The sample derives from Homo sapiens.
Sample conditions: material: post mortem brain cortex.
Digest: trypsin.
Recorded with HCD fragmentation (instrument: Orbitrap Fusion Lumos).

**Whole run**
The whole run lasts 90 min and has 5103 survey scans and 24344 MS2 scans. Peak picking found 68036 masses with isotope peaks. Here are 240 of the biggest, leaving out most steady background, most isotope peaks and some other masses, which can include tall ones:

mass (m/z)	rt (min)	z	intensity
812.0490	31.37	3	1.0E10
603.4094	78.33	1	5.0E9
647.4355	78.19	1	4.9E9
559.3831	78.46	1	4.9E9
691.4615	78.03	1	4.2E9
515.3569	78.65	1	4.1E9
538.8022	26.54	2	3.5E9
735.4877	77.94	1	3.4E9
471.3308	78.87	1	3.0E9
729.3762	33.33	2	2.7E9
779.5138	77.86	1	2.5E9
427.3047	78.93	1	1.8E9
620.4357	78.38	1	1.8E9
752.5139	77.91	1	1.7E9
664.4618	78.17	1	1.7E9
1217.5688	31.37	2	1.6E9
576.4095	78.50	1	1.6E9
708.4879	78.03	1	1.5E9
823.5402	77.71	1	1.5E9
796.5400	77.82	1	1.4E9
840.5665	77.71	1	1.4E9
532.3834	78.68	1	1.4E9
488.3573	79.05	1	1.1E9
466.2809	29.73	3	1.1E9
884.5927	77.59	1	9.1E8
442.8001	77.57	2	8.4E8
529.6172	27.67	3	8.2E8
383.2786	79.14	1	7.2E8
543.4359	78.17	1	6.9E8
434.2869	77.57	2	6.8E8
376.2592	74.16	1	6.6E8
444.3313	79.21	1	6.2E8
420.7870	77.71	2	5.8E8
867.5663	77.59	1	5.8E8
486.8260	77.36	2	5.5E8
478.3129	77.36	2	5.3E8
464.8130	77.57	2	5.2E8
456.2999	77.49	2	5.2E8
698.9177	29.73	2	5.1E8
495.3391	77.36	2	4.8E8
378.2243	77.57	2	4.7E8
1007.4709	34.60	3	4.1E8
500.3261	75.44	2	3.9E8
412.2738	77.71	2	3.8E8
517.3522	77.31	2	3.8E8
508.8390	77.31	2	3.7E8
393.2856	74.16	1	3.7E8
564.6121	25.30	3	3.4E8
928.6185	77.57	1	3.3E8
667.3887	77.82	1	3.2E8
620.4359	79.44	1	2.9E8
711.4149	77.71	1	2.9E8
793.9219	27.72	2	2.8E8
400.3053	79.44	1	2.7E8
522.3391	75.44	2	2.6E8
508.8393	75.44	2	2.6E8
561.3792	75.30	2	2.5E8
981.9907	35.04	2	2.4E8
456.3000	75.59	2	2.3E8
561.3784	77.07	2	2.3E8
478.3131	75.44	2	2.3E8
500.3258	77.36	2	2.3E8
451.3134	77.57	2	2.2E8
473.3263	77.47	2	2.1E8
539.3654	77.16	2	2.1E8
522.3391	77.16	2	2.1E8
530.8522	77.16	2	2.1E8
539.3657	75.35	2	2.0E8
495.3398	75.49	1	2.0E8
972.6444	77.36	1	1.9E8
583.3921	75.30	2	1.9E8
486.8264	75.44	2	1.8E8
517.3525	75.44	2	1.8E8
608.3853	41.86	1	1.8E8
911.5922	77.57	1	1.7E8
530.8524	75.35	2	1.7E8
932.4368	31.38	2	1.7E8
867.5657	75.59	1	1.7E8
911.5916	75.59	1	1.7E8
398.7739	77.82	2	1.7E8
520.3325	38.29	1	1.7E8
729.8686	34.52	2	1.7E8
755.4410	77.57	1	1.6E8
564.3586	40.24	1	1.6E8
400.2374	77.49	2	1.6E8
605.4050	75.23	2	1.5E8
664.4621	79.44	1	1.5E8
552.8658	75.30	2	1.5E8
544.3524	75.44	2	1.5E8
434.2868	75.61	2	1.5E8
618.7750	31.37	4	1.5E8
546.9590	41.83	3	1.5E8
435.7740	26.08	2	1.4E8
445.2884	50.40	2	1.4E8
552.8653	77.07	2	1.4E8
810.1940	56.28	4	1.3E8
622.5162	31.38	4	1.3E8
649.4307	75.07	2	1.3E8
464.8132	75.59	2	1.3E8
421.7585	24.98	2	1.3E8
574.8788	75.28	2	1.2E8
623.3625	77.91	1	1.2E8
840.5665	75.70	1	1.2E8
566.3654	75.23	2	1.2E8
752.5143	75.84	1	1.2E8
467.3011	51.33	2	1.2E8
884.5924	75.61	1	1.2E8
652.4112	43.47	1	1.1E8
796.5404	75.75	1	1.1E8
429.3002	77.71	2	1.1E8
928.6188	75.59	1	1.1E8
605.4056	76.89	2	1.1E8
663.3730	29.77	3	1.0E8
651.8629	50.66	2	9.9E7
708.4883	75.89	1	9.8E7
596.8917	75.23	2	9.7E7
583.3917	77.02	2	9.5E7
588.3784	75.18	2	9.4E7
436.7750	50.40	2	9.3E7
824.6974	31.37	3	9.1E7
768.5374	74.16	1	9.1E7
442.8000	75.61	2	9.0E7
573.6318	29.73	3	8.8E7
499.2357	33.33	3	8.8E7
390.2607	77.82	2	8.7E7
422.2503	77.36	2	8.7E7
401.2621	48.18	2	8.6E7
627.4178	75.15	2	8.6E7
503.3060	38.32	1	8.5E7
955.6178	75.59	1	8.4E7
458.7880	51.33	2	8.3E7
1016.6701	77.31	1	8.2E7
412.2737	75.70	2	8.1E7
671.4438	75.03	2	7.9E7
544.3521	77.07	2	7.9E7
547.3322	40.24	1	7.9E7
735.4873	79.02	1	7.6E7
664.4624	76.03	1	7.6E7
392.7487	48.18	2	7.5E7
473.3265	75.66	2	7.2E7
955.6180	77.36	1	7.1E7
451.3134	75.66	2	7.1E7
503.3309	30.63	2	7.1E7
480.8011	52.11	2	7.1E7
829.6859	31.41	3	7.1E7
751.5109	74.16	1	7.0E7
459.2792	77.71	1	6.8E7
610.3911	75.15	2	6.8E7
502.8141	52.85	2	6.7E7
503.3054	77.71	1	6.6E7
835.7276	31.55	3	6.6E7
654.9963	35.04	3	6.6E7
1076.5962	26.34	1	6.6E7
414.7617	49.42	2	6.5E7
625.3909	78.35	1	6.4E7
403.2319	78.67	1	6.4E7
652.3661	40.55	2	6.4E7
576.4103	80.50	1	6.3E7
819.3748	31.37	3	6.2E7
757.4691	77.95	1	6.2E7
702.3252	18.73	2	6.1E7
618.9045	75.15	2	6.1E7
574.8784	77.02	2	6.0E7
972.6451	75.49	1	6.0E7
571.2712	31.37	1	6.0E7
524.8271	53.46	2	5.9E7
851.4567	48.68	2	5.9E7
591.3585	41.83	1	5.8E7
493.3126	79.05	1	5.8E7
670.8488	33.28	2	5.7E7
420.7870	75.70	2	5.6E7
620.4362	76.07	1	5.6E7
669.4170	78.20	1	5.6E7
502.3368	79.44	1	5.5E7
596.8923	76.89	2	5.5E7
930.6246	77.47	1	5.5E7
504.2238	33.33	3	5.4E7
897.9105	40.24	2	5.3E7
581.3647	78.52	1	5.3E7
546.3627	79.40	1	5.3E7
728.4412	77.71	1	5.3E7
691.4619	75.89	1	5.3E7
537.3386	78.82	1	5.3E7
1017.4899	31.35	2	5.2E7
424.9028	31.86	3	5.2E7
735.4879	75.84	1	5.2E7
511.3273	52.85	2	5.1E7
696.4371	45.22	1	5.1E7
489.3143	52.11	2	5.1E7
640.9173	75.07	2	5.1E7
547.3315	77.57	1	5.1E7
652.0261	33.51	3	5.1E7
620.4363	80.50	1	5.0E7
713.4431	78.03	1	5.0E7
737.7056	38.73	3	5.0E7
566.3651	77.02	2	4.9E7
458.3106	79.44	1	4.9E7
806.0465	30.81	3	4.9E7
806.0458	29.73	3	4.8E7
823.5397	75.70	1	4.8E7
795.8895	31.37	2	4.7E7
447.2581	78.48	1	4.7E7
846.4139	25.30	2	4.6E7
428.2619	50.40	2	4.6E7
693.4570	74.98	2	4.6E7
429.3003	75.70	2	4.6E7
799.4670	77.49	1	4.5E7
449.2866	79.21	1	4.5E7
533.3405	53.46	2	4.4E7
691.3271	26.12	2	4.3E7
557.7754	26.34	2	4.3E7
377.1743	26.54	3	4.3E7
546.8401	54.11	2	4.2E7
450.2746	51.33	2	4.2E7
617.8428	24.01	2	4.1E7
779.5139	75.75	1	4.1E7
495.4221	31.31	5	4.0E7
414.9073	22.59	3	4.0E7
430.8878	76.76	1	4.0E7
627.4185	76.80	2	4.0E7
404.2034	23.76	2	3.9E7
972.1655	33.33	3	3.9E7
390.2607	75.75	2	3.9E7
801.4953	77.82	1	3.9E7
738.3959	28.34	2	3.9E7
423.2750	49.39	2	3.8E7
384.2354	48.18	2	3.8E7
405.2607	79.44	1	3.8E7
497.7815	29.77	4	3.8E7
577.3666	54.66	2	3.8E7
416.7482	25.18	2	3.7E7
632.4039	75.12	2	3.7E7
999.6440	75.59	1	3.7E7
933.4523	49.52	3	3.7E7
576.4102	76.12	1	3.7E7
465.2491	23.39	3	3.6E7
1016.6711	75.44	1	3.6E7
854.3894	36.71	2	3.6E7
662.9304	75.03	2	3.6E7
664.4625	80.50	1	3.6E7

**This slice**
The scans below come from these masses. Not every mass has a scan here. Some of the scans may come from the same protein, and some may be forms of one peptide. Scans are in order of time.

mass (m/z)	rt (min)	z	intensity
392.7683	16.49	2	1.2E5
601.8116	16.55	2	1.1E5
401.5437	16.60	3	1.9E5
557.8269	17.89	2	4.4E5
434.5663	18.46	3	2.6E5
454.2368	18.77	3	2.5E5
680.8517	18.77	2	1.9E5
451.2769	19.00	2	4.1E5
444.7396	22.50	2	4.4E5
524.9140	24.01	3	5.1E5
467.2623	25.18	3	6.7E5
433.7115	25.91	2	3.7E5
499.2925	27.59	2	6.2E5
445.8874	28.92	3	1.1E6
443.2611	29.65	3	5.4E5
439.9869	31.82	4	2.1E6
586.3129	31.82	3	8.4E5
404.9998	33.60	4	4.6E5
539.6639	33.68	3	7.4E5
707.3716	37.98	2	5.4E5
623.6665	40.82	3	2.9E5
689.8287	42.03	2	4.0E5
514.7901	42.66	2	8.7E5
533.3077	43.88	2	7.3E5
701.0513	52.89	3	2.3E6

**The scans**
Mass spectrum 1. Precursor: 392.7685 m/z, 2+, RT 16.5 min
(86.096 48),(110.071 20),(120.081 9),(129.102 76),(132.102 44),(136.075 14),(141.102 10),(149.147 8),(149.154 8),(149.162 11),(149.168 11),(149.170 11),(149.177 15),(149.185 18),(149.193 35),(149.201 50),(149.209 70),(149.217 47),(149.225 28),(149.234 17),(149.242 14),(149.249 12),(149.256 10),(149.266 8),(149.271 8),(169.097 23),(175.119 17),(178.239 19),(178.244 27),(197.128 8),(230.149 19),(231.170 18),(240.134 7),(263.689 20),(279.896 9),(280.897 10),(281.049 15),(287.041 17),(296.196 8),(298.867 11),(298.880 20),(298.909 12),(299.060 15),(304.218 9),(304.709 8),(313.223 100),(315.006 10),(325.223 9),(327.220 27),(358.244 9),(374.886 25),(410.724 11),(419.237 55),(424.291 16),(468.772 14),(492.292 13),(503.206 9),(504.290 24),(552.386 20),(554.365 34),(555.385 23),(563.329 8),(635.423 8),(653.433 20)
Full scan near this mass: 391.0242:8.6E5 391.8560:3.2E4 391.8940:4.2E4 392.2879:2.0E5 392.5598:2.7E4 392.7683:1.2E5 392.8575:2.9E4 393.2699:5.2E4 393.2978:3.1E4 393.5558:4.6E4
Best match: TKKPVVI 0.85
Source protein: Isoleucine--tRNA ligase, mitochondrial (IARS2, Q9NSE4)
Annotated peaks:
imm. L/I	86.10
y1	132.10
b5	554.37
b6++	327.22
y5	555.39
b6	653.43
b2	230.15
y2	231.17
b3	358.24
b6-H2O	635.42

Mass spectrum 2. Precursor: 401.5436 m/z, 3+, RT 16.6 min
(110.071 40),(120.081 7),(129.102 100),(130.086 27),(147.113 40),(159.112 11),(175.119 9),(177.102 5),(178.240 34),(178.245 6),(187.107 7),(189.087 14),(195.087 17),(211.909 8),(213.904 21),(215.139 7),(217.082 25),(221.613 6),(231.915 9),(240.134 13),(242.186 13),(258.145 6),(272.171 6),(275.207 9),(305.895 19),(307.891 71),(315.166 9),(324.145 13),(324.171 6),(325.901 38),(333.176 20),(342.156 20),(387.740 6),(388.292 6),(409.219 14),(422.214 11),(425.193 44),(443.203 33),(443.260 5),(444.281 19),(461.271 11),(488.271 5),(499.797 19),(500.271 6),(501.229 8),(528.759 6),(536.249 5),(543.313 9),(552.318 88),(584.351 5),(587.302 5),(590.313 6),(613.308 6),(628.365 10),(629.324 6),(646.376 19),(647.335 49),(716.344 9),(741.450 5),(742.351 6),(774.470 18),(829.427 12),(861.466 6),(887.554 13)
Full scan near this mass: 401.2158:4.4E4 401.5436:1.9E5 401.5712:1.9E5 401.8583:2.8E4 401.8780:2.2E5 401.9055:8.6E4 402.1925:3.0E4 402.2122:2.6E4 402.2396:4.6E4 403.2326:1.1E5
Best match: HGFTLGEKGEK 0.99
Source protein: Isoleucine--tRNA ligase, mitochondrial (IARS2, Q9NSE4)
Annotated peaks:
y1-H2O	129.10
y6	647.34
b4-H2O	425.19
y1	147.11
imm. H	110.07
b4	443.20
y1-NH3	130.09
y3	333.18
b3	342.16
b2	195.09
b3-H2O	324.15
y4	461.27
y3-H2O	315.17
imm. F	120.08
b6	613.31
b7	742.35
y8	861.47
y2-H2O	258.15
b10++	528.76
y6++	324.17
y6-H2O	629.32
y5	590.31
y4-H2O	443.26

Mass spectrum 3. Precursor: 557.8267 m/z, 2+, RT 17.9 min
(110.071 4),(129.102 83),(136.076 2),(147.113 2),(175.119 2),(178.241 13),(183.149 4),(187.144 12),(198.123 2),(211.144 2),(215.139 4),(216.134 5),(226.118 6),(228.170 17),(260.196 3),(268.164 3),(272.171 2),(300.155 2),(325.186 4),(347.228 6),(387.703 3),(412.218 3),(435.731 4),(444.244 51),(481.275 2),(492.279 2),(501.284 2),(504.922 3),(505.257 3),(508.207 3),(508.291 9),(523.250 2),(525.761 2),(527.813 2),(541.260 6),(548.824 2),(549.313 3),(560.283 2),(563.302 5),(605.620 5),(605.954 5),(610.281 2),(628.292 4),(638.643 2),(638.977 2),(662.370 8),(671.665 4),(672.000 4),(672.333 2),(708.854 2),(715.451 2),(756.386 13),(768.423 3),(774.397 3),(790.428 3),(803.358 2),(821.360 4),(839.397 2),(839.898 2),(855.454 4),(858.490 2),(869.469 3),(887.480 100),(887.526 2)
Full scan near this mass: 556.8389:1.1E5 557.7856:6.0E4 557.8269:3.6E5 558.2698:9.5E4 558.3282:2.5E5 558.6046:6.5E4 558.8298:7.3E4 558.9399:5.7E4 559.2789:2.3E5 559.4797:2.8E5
Best match: VKPQVSESKL 0.99
Source protein: Acyl-coenzyme A thioesterase 8 (ACOT8, O14734)
Annotated peaks:
y8	887.48
y8++	444.24
b2	228.17
y9++	508.29
y6	662.37
int(PQVSE)	541.26
int(PQ)	226.12
y3	347.23
y5	563.30
int(SK)	216.13
int(PQV)	325.19
int(PQVSES)	628.29
y8-NH3++	435.73
b8	855.45
y8-H2O	869.47
b7	768.42
p-NH3++	549.31
y7	790.43
b5-NH3++	268.16
y2	260.20
int(PQVS)	412.22
b9++	492.28
b2-NH3	211.14
p-H2O++	548.82
int(PQ-CO)	198.12

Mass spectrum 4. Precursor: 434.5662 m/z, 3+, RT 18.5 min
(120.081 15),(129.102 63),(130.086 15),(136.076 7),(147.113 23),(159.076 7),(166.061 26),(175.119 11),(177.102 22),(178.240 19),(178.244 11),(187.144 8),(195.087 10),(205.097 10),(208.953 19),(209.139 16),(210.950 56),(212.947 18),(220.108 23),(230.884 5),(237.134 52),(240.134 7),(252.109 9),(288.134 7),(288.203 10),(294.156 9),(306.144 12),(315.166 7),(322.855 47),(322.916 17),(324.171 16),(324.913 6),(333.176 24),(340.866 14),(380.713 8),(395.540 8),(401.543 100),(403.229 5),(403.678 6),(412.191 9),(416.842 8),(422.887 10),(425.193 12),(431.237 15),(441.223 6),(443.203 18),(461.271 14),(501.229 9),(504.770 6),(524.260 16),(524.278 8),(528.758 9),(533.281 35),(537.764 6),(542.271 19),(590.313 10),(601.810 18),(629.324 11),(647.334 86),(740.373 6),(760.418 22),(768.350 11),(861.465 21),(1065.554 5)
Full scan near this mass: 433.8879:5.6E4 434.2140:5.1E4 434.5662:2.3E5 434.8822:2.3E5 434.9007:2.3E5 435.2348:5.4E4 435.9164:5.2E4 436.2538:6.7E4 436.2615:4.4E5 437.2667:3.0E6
Compared with scan 2, this peptide measures about 99.07 Da heavier. The peaks in common include scan 2's y1, y3, y4, y5, y6, y6++ and y8. Shifted by that mass: that scan's b2 to 294.16 (b3 here), b3 to 441.22 (b4 here), b4 to 542.27 (b5 here).
Best match: VHGFTLGEKGEK 0.99
Source protein: Isoleucine--tRNA ligase, mitochondrial (IARS2, Q9NSE4)
Annotated peaks:
y11+++	401.54
y6	647.33
y1-H2O	129.10
b2	237.13
y10++	533.28
y3	333.18
y1	147.11
int(GF-CO)	177.10
y7	760.42
y8	861.47
b5	542.27
int(HGFT)	443.20
y11++	601.81
a2	209.14
y6++	324.17
b5-H2O	524.26
y1-NH3	130.09
y8++	431.24
imm. F	120.08
y4	461.27
int(GFT)	306.14
y6-H2O	629.32
y5	590.31
int(HG)	195.09
int(GF)	205.10
b3	294.16
y7++	380.71
y10-H2O++	524.28
int(GFT-H2O)	288.13
y3-H2O	315.17
y9++	504.77
b4	441.22
y10	1065.55

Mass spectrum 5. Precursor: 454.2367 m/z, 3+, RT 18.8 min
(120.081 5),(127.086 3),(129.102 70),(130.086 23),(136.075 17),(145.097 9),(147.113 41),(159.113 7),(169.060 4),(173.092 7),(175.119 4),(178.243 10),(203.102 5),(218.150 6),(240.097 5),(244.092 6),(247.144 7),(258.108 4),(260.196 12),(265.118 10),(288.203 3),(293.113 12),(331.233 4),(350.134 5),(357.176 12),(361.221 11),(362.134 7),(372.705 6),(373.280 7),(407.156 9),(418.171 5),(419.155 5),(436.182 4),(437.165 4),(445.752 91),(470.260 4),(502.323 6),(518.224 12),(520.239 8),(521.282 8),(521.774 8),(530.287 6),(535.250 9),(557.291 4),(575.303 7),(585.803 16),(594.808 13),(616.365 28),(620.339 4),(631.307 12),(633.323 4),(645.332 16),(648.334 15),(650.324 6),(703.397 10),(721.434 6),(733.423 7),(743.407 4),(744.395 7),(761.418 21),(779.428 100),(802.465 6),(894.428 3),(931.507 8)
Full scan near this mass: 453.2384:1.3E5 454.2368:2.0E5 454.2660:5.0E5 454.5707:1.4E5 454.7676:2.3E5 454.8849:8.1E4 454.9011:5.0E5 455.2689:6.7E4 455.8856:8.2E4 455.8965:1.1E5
Best match: ATEQEVKEDIAK 0.99
Source protein: Heat shock protein 75 kDa, mitochondrial (TRAP1, Q12931)
Annotated peaks:
y1-H2O	129.10
y1	147.11
y1-NH3	130.09
y10-H2O++	585.80
y11++	645.33
y10++	594.81
int(QEV)	357.18
y6	703.40
a2	145.10
y8	931.51
y9-NH3++	521.77
y9-H2O++	521.28
b2	173.09
y5	575.30
y2	218.15
y7	802.47
y9++	530.29
y3	331.23
y5-H2O	557.29

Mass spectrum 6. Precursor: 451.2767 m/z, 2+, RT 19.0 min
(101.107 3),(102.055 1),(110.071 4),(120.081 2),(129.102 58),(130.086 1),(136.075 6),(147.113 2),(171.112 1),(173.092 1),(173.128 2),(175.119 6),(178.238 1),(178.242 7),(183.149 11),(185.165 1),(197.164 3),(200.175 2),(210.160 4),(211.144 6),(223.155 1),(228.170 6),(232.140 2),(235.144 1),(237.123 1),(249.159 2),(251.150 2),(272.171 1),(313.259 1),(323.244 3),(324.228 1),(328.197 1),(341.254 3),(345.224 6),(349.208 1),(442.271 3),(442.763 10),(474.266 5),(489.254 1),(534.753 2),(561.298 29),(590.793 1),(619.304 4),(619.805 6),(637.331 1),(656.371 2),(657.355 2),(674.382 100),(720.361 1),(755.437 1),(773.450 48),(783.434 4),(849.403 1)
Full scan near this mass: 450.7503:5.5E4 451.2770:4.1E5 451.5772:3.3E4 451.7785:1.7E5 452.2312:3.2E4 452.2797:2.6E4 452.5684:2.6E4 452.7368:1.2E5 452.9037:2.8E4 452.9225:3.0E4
Best match: KVLSELGR 0.99
Source protein: Isoleucine--tRNA ligase, mitochondrial (IARS2, Q9NSE4)
Annotated peaks:
y6	674.38
y7	773.45
y5	561.30
p-NH3++	442.76
y1	175.12
b2	228.17
y3	345.22
b2-NH3	211.14
y4	474.27
b2-H2O	210.16
a1	101.11
b3	341.25
b3-H2O	323.24
p-H2O++	442.27
y2	232.14
a2	200.18
y6-H2O	656.37
y6-NH3	657.36
y3-NH3	328.20
b3-NH3	324.23
y7-H2O	755.44
a3	313.26
int(LG)	171.11
imm. E	102.06

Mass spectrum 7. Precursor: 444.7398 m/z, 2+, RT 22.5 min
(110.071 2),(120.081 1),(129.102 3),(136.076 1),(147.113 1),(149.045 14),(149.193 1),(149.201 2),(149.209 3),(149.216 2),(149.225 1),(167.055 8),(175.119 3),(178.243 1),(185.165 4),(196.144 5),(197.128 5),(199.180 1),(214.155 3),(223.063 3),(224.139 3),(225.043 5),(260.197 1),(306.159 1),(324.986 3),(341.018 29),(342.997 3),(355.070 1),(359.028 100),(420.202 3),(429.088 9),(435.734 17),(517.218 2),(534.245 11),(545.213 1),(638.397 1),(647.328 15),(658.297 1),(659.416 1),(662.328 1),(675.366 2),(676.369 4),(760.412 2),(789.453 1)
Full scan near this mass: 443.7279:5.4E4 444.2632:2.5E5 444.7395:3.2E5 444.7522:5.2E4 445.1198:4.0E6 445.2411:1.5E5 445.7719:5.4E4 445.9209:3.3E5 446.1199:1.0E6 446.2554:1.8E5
Best match: no confident match

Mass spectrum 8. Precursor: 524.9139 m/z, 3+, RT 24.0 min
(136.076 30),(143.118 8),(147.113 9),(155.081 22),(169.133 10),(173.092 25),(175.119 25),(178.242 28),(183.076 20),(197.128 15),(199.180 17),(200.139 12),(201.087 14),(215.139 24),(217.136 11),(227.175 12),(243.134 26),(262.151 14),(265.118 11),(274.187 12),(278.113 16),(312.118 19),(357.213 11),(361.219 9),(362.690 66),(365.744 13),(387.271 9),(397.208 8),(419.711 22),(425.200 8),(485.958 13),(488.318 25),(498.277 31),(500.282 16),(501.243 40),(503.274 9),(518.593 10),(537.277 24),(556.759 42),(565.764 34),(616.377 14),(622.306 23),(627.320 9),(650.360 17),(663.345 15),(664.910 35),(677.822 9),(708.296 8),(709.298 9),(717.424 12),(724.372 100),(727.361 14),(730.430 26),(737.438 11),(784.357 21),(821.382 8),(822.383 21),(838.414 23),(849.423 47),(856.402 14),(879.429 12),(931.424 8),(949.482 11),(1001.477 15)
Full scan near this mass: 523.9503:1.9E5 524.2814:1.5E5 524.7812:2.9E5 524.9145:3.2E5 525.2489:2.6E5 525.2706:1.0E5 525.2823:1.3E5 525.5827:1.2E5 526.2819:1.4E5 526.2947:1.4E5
Best match: EAELEYNPEHVSR 0.99
Source protein: Isoleucine--tRNA ligase, mitochondrial (IARS2, Q9NSE4)
Annotated peaks:
y6	724.37
y6++	362.69
y9-H2O++	556.76
y8++	501.24
y9++	565.76
y4	498.28
imm. Y	136.08
int(EL)	243.13
y1	175.12
a2	173.09
int(EL-CO)	215.14
y7	838.41
y10++	622.31
y7++	419.71
b2-H2O	183.08
b3-H2O	312.12
int(YN)	278.11
y8	1001.48
b2	201.09
y2	262.15
y5	627.32
y11-H2O++	677.82
y3	361.22
y7-NH3	821.38
b4-H2O	425.20

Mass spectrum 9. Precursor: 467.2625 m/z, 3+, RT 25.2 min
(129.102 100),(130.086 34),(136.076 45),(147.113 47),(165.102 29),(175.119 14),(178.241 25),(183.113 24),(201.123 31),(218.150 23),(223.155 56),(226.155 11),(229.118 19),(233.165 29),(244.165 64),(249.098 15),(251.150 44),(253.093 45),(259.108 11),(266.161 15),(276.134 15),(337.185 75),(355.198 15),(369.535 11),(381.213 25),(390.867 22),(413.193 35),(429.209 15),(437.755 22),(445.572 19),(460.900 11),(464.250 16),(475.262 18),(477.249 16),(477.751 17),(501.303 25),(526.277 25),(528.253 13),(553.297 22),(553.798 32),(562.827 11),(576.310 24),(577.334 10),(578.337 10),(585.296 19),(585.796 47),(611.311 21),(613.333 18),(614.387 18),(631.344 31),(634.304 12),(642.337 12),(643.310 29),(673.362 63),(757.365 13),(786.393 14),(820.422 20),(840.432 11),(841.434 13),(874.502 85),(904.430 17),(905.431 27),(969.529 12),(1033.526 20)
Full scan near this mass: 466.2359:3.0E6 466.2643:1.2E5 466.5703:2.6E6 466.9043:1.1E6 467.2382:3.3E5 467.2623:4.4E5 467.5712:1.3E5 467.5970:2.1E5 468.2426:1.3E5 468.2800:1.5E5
Best match: FQHIPYIKEPK 0.99
Source protein: Isoleucine--tRNA ligase, mitochondrial (IARS2, Q9NSE4)
Annotated peaks:
y1-H2O	129.10
y7	874.50
y2	244.17
y1	147.11
imm. Y	136.08
b3	413.19
y1-NH3	130.09
int(PYIKE)	631.34
y4	501.30
b4	526.28
y7++	437.76
y5	614.39
y3-H2O	355.20
b2	276.13
b6	786.39
y9++	562.83
y2-H2O	226.16
b2-NH3	259.11

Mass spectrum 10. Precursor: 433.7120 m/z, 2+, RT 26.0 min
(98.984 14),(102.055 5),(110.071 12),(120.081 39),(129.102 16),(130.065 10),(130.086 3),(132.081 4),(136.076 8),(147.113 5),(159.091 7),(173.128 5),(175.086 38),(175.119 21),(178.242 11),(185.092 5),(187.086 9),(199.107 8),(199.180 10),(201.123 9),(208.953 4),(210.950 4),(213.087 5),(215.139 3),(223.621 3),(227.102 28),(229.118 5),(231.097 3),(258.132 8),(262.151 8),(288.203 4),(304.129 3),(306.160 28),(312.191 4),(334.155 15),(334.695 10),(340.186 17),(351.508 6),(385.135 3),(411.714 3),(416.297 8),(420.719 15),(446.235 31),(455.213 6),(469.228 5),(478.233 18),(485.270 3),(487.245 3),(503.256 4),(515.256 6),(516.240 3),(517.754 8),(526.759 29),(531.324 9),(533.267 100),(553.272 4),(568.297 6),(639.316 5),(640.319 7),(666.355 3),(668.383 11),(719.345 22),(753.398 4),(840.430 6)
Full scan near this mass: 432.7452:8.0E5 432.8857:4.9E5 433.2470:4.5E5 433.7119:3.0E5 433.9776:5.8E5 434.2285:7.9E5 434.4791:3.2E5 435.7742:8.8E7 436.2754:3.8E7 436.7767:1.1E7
Best match: FWSPSSR 0.99
Source protein: Isoleucine--tRNA ligase, mitochondrial (IARS2, Q9NSE4)
Annotated peaks:
y5	533.27
imm. F	120.08
y4	446.24
a2	306.16
y6	719.35
y1	175.12
b2	334.16
y2	262.15
y5-H2O++	258.13
imm. W	159.09
y5-H2O	515.26
int(SP)	185.09
y4++	223.62
y5-NH3	516.24

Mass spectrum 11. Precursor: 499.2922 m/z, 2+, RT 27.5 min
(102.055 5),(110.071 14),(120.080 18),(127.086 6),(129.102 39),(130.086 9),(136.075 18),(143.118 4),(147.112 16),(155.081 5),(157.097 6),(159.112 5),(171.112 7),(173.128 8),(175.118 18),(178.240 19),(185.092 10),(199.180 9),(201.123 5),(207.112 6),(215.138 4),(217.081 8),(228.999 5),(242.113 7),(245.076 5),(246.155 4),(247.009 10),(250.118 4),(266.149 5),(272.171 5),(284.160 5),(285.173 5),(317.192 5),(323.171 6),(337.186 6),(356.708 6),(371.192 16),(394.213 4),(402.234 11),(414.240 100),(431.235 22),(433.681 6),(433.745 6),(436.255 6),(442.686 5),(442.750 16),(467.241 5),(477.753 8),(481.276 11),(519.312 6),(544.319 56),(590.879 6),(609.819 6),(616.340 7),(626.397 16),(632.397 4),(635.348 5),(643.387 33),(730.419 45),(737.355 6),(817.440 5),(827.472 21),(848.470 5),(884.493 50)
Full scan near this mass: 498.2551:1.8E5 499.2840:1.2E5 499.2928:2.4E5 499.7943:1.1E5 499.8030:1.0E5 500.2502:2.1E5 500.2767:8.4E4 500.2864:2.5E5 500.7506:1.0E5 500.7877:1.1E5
Best match: IGPSVLNAAR 0.99
Source protein: Isoleucine--tRNA ligase, mitochondrial (IARS2, Q9NSE4)
Annotated peaks:
y8++	414.24
y5	544.32
y9	884.49
y7	730.42
y6	643.39
y4	431.24
y8	827.47
y1	175.12
y9++	442.75
int(PS)	185.09
int(GPS)	242.11
b2	171.11
int(GP-CO)	127.09
y7-H2O++	356.71
b5-H2O	436.26
b4-H2O	337.19
int(PS-CO)	157.10
y9-H2O++	433.75
int(PSV-H2O)	266.15
int(PSV)	284.16
int(GP)	155.08
y3	317.19
a2	143.12
y2	246.16

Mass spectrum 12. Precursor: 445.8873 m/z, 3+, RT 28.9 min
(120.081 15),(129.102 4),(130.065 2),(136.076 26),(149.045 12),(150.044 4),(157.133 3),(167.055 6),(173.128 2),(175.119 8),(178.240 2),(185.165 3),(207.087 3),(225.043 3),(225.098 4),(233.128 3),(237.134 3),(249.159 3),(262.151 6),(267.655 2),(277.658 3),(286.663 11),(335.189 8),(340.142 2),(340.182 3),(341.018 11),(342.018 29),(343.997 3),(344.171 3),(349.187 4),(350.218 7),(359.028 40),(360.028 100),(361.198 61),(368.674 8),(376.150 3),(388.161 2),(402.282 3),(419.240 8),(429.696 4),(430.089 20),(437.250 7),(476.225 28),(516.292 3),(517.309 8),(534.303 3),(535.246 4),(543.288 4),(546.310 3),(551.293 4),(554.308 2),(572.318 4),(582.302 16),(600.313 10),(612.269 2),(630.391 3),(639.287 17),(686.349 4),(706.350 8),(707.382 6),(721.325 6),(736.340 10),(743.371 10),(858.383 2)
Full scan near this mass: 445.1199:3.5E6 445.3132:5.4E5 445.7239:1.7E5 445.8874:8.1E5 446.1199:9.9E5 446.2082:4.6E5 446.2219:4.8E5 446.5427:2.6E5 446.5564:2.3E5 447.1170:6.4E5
Best match: LVHSYPYDWR 0.99
Source protein: Isoleucine--tRNA ligase, mitochondrial (IARS2, Q9NSE4)
Annotated peaks:
y2	361.20
y3	476.23
imm. Y	136.08
y4	639.29
b5-H2O	582.30
b5	600.31
y5	736.34
y1	175.12
y5++	368.67
b4-H2O	419.24
b3	350.22
b4	437.25
a5	572.32
b6++	349.19
int(PYD)	376.15
y2-NH3	344.17
b6-H2O++	340.18
a2	185.17
int(HSY)	388.16

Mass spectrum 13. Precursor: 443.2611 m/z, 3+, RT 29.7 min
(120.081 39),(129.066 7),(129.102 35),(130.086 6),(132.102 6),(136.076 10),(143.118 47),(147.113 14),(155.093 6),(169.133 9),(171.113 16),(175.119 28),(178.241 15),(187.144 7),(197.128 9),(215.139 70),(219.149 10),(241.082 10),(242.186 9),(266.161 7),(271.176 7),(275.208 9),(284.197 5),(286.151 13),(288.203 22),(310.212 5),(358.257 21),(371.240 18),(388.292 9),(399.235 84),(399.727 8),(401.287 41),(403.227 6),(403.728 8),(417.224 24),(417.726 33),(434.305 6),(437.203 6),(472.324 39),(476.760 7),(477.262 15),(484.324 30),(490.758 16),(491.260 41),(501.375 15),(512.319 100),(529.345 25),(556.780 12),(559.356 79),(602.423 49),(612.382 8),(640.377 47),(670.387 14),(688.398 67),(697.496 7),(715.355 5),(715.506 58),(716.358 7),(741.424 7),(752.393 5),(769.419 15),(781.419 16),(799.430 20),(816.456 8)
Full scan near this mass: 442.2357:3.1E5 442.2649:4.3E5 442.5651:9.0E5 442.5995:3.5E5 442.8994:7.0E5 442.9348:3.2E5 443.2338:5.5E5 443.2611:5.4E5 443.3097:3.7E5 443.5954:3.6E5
Best match: RELLQESALIR 0.99
Source protein: Heat shock protein 75 kDa, mitochondrial (TRAP1, Q12931)
Annotated peaks:
b4	512.32
b3	399.24
y5	559.36
y6	688.40
b5	640.38
y3	401.29
y4	472.32
a4	484.32
y1	175.12
y2	288.20
y7-NH3	799.43
a3	371.24
b6	769.42
y6-H2O	670.39
b2	286.15
y7	816.46
a5	612.38
y7-H2O++	399.73
a6	741.42
y2-NH3	271.18
b6-NH3	752.39

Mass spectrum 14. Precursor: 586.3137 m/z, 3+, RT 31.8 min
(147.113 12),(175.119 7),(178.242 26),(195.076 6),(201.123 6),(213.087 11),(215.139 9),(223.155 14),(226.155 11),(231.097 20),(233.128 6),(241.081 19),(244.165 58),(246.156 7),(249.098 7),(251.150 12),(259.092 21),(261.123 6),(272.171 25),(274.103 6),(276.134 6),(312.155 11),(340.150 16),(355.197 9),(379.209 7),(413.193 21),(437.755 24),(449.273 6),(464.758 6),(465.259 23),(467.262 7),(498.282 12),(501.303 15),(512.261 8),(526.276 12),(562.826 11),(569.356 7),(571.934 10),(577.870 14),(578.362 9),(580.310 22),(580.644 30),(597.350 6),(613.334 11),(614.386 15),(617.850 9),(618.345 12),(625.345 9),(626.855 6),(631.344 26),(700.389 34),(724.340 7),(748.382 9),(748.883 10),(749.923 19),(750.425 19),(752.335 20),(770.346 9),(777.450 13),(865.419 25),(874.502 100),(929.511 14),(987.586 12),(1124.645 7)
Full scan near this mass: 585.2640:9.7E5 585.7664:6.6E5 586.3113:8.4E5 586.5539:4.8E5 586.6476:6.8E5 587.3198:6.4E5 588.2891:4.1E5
Relative to scan 9, this peptide measures about 357.15 Da heavier. Recurring here: that scan's y1, y2, y4, y5, y7, y7++ and y9++. Moved by the same mass: that scan's b3 to 770.35 (b6 here).
Best match: EEVFQHIPYIKEPK 0.99
Source protein: Isoleucine--tRNA ligase, mitochondrial (IARS2, Q9NSE4)
Annotated peaks:
y7	874.50
y2	244.17
y11++	700.39
p-H2O+++ isotope	580.64
int(PYIKE)	631.34
b7-H2O	865.42
y7++	437.76
p-H2O+++	580.31
b2	259.09
int(FQH)	413.19
a2	231.10
b6-H2O	752.34
b2-H2O	241.08
y12++ isotope	750.43
y12++	749.92
b3-H2O	340.15
y5	614.39
y4	501.30
int(HI-CO)	223.16
y6	777.45
int(FQHI)	526.28
y1	147.11
y10-NH3++	618.35
int(HI)	251.15
y8	987.59
y9++	562.83
y2-H2O	226.16
b12-H2O++ isotope	748.88
y10-H2O++	617.85
b12-H2O++	748.38
b6	770.35
y3-H2O	355.20
int(VFQH)	512.26
int(QHI)	379.21
y11+++	467.26
y9	1124.65
int(PY-CO)	233.13
y10++	626.86
int(PY)	261.12
int(FQ)	276.13

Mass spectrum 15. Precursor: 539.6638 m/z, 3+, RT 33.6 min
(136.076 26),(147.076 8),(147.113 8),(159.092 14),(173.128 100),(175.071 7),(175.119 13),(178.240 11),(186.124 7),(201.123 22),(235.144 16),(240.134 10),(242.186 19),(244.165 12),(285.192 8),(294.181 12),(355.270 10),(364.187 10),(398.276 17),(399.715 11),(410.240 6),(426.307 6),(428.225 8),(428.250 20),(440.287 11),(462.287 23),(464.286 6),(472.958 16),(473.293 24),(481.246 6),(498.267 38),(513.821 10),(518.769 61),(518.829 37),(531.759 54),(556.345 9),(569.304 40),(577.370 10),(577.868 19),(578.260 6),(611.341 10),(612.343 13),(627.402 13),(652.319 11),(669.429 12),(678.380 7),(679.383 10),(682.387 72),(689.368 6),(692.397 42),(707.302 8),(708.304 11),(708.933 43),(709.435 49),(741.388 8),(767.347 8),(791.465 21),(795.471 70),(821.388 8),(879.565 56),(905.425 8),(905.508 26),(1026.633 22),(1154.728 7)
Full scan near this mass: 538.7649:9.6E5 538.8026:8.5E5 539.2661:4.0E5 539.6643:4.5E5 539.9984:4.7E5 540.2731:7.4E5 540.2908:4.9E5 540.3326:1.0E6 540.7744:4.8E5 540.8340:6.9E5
Best match: SIYVKFPLLKPSPK 0.99
Source protein: Isoleucine--tRNA ligase, mitochondrial (IARS2, Q9NSE4)
Annotated peaks:
a2	173.13
y8	879.57
y12++ isotope	709.44
y12++	708.93
imm. Y	136.08
y12+++ isotope	473.29
y9	1026.63
b2	201.12
y4	428.25
y10++	577.87
y12+++	472.96
y11++	627.40
y6	669.43
y2	244.17
y8++	440.29
b3	364.19
int(LLK)	355.27
y9++	513.82
y5	556.35
y1	147.11
y10	1154.73
y4-H2O	410.24

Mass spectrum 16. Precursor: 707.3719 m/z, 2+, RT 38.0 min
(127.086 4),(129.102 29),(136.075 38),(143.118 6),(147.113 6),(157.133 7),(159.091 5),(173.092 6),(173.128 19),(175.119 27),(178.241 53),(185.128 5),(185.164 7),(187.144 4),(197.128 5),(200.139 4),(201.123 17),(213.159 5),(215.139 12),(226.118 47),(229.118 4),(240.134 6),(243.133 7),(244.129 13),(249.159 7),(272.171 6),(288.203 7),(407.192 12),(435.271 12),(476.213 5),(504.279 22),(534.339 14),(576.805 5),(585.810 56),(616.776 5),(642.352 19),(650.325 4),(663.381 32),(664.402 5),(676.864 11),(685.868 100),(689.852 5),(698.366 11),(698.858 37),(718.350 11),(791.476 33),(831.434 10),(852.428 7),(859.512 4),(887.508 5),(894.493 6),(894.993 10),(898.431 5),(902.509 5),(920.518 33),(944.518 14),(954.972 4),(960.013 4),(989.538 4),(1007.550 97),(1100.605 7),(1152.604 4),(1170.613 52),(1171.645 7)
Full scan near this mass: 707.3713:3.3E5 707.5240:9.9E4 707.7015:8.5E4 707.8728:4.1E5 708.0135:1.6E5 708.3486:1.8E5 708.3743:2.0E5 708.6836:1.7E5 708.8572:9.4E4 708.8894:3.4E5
Best match: (carb)-SLYSEKEVFIR 0.90
Source protein: Heat shock protein 75 kDa, mitochondrial (TRAP1, Q12931)
Annotated peaks:
y8	1007.55
y9++	585.81
y9	1170.61
b2-H2O	226.12
imm. Y	136.08
p-NH3++	698.86
y7	920.52
y6	791.48
y5	663.38
y1	175.12
y8++	504.28
y10++	642.35
int(EV-CO)	201.12
y4	534.34
b2	244.13
b3	407.19
y3	435.27
p-H2O++	698.37
y2	288.20
b4-H2O	476.21
y9-H2O++	576.81
y7-H2O	902.51
y8-H2O	989.54
y9-H2O	1152.60
int(EV)	229.12

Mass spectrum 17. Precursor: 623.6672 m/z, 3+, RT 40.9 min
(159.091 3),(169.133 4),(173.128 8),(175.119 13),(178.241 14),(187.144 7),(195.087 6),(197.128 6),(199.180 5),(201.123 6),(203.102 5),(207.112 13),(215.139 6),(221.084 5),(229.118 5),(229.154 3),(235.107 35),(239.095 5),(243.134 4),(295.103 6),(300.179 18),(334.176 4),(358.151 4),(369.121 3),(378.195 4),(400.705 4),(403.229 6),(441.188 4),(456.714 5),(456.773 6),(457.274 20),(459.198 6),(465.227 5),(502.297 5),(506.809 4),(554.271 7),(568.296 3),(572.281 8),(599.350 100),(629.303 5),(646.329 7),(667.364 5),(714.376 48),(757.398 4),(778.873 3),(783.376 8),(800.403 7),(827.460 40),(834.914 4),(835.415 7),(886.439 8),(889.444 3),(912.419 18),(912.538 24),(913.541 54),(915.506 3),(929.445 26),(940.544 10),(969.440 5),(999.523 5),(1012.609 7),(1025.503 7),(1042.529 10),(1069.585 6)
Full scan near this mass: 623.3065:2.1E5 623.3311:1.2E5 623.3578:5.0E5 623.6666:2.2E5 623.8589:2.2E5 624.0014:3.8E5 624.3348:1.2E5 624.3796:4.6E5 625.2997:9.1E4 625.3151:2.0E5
Best match: GHYTIGK(carb)EIIDPVLDR 0.90
Source protein: Tubulin alpha-4A chain (TUBA4A, P68366)
Annotated peaks:
y5	599.35
y6	714.38
y7	827.46
b8	929.45
b8-NH3	912.42
y5++	300.18
y1	175.12
b9	1042.53
y8	940.54
b7-NH3	783.38
b5	572.28
int(TI-CO)	187.14
b5-H2O	554.27
b9-NH3	1025.50
b7	800.40
b4	459.20
b2	195.09
int(ID-CO)	201.12
int(PV)	197.13
y3	403.23
y9	1069.59
int(TI)	215.14
b6	629.30
b8++	465.23
b8-NH3++	456.71
y4	502.30
int(ID)	229.12
b3	358.15
int(EI)	243.13
b4-H2O	441.19
b7++	400.71
int(PV-CO)	169.13

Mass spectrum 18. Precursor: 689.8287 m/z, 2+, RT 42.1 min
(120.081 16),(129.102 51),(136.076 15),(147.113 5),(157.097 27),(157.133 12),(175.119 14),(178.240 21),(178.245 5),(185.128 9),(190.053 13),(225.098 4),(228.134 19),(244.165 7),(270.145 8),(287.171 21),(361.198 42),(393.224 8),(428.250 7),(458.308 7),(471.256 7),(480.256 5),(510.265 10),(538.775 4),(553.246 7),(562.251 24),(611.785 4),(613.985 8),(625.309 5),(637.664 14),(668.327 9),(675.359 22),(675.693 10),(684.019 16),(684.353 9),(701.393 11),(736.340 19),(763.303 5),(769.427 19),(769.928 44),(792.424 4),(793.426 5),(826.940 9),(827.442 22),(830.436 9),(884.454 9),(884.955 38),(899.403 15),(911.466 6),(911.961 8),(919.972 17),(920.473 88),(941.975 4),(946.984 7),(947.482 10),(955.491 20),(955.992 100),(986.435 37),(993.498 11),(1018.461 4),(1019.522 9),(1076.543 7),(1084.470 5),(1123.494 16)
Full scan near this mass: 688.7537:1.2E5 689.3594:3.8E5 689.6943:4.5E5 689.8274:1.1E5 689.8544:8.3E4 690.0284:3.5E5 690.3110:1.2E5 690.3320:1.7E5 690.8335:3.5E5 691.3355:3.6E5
Compared with scan 12, the neutral mass is about 43.00 Da heavier. Recurring here: scan 12's y1, y2 and y5. Shifted by that mass: scan 12's b3 to 393.22, b4 to 480.26.
Best match: (carb)-LVHSYPYDWR 0.80
Source protein: Isoleucine--tRNA ligase, mitochondrial (IARS2, Q9NSE4), if the peptide is right
Annotated peaks:
a1	129.10
y2	361.20
y7	986.44
b1	157.10
y8++	562.25
y5	736.34
y8	1123.49
imm. Y	136.08
y6	899.40
y1	175.12
b3	393.22
y8-H2O++	553.25
b4	480.26
b5-H2O	625.31
b8	1018.46
y9++	611.79

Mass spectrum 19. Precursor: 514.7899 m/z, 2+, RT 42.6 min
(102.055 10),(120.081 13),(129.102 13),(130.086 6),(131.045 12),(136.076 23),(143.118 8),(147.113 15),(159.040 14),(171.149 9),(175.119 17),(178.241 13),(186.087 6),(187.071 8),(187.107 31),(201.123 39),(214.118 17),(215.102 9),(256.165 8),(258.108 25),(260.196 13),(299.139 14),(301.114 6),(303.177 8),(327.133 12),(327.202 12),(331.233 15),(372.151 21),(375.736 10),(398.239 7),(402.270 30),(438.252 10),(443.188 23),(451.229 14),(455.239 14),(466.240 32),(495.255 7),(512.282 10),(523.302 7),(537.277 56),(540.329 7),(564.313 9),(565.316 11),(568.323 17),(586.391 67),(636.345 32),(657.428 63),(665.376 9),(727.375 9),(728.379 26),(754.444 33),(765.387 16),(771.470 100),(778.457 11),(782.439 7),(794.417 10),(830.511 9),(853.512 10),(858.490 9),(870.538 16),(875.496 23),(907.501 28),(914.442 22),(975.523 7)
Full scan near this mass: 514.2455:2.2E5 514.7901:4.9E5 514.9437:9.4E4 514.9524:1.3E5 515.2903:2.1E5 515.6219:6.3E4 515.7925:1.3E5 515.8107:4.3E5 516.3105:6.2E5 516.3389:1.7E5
Best match: (carb)-DVNAAIAAIK 0.90
Source protein: Tubulin alpha-4A chain (TUBA4A, P68366)
Annotated peaks:
y8	771.47
y6	586.39
y7	657.43
y8-NH3	754.44
y4	402.27
b2	258.11
b4	443.19
b3	372.15
y9	870.54
y1	147.11
y3	331.23
b1	159.04
y2	260.20
y1-H2O	129.10
a1	131.05
int(AAIA)	327.20
y9-NH3	853.51
int(AAI)	256.17
y1-NH3	130.09

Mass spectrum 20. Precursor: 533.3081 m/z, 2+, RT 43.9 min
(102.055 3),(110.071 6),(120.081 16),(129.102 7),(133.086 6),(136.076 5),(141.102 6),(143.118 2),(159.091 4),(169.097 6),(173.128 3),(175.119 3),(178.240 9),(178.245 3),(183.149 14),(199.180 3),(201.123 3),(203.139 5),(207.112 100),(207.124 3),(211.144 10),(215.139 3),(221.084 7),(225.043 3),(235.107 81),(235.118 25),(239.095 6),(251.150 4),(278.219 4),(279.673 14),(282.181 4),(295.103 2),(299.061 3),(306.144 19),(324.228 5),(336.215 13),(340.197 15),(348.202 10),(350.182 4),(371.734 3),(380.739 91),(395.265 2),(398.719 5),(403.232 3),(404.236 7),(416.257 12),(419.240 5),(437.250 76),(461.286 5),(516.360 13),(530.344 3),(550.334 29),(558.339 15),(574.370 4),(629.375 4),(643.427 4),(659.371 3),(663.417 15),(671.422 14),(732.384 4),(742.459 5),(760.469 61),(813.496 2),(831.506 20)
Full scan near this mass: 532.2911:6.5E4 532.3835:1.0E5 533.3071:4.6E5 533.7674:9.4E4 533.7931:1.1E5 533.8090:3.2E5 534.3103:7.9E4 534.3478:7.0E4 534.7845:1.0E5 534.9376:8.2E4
Best match: SFAPILPHLA 0.99
Source protein: Isoleucine--tRNA ligase, mitochondrial (IARS2, Q9NSE4)
Annotated peaks:
a2	207.11
y7++	380.74
b2	235.11
y4	437.25
y7	760.47
y5	550.33
int(PH)	235.12
y8	831.51
b3	306.14
imm. F	120.08
int(PILPH)	558.34
y3	340.20
y6	663.42
int(PI-CO)	183.15
int(PILPHL)	671.42
y8++	416.26
int(PI)	211.14
int(LPH)	348.20
int(AP)	169.10
int(AP-CO)	141.10
imm. H	110.07
int(ILPH)	461.29
y2	203.14
y4-H2O	419.24
int(PIL)	324.23
int(API)	282.18
int(HL)	251.15
int(PH-CO)	207.12
int(APIL)	395.27

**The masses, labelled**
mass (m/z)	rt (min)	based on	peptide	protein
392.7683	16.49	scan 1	TKKPVVI	IARS2
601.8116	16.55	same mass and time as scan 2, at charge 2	HGFTLGEKGEK	IARS2
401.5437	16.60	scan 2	HGFTLGEKGEK	IARS2
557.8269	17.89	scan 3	VKPQVSESKL	ACOT8
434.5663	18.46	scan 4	VHGFTLGEKGEK	IARS2
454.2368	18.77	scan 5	ATEQEVKEDIAK	TRAP1
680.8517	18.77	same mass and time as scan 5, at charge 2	ATEQEVKEDIAK	TRAP1
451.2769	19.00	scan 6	KVLSELGR	IARS2
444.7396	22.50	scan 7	unknown	-
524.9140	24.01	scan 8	EAELEYNPEHVSR	IARS2
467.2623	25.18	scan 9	FQHIPYIKEPK	IARS2
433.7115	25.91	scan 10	FWSPSSR	IARS2
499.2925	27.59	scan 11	IGPSVLNAAR	IARS2
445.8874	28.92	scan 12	LVHSYPYDWR	IARS2
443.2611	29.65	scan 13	RELLQESALIR	TRAP1
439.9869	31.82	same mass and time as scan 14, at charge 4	EEVFQHIPYIKEPK	IARS2
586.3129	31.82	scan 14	EEVFQHIPYIKEPK	IARS2
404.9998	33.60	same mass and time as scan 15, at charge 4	SIYVKFPLLKPSPK	IARS2
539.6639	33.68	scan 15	SIYVKFPLLKPSPK	IARS2
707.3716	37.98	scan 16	(carb)-SLYSEKEVFIR	TRAP1
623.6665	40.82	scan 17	GHYTIGK(carb)EIIDPVLDR	TUBA4A
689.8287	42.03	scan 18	(carb)-LVHSYPYDWR (uncertain)	IARS2, if the peptide is right
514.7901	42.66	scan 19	(carb)-DVNAAIAAIK	TUBA4A
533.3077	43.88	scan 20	SFAPILPHLA	IARS2
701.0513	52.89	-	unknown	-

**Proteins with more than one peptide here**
- Scans 1, 2, 4, 6, 8, 9, 10, 11, 12, 14, 15 and 20: 12 peptides of Isoleucine--tRNA ligase, mitochondrial (IARS2, Q9NSE4). These scans cover residues 163-170, 244-250, 255-281, 459-475, 653-664, 711-720 and 833-856 of its 1012 residues. Scan 18 may belong here too.
- Scans 5, 13 and 16: 3 peptides of Heat shock protein 75 kDa, mitochondrial (TRAP1, Q12931). These scans cover residues 104-114, 402-412 and 455-466 of its 704 residues.
- Scans 17 and 19: 2 peptides of Tubulin alpha-4A chain (TUBA4A, P68366). These scans cover residues 106-121 and 327-336 of its 448 residues.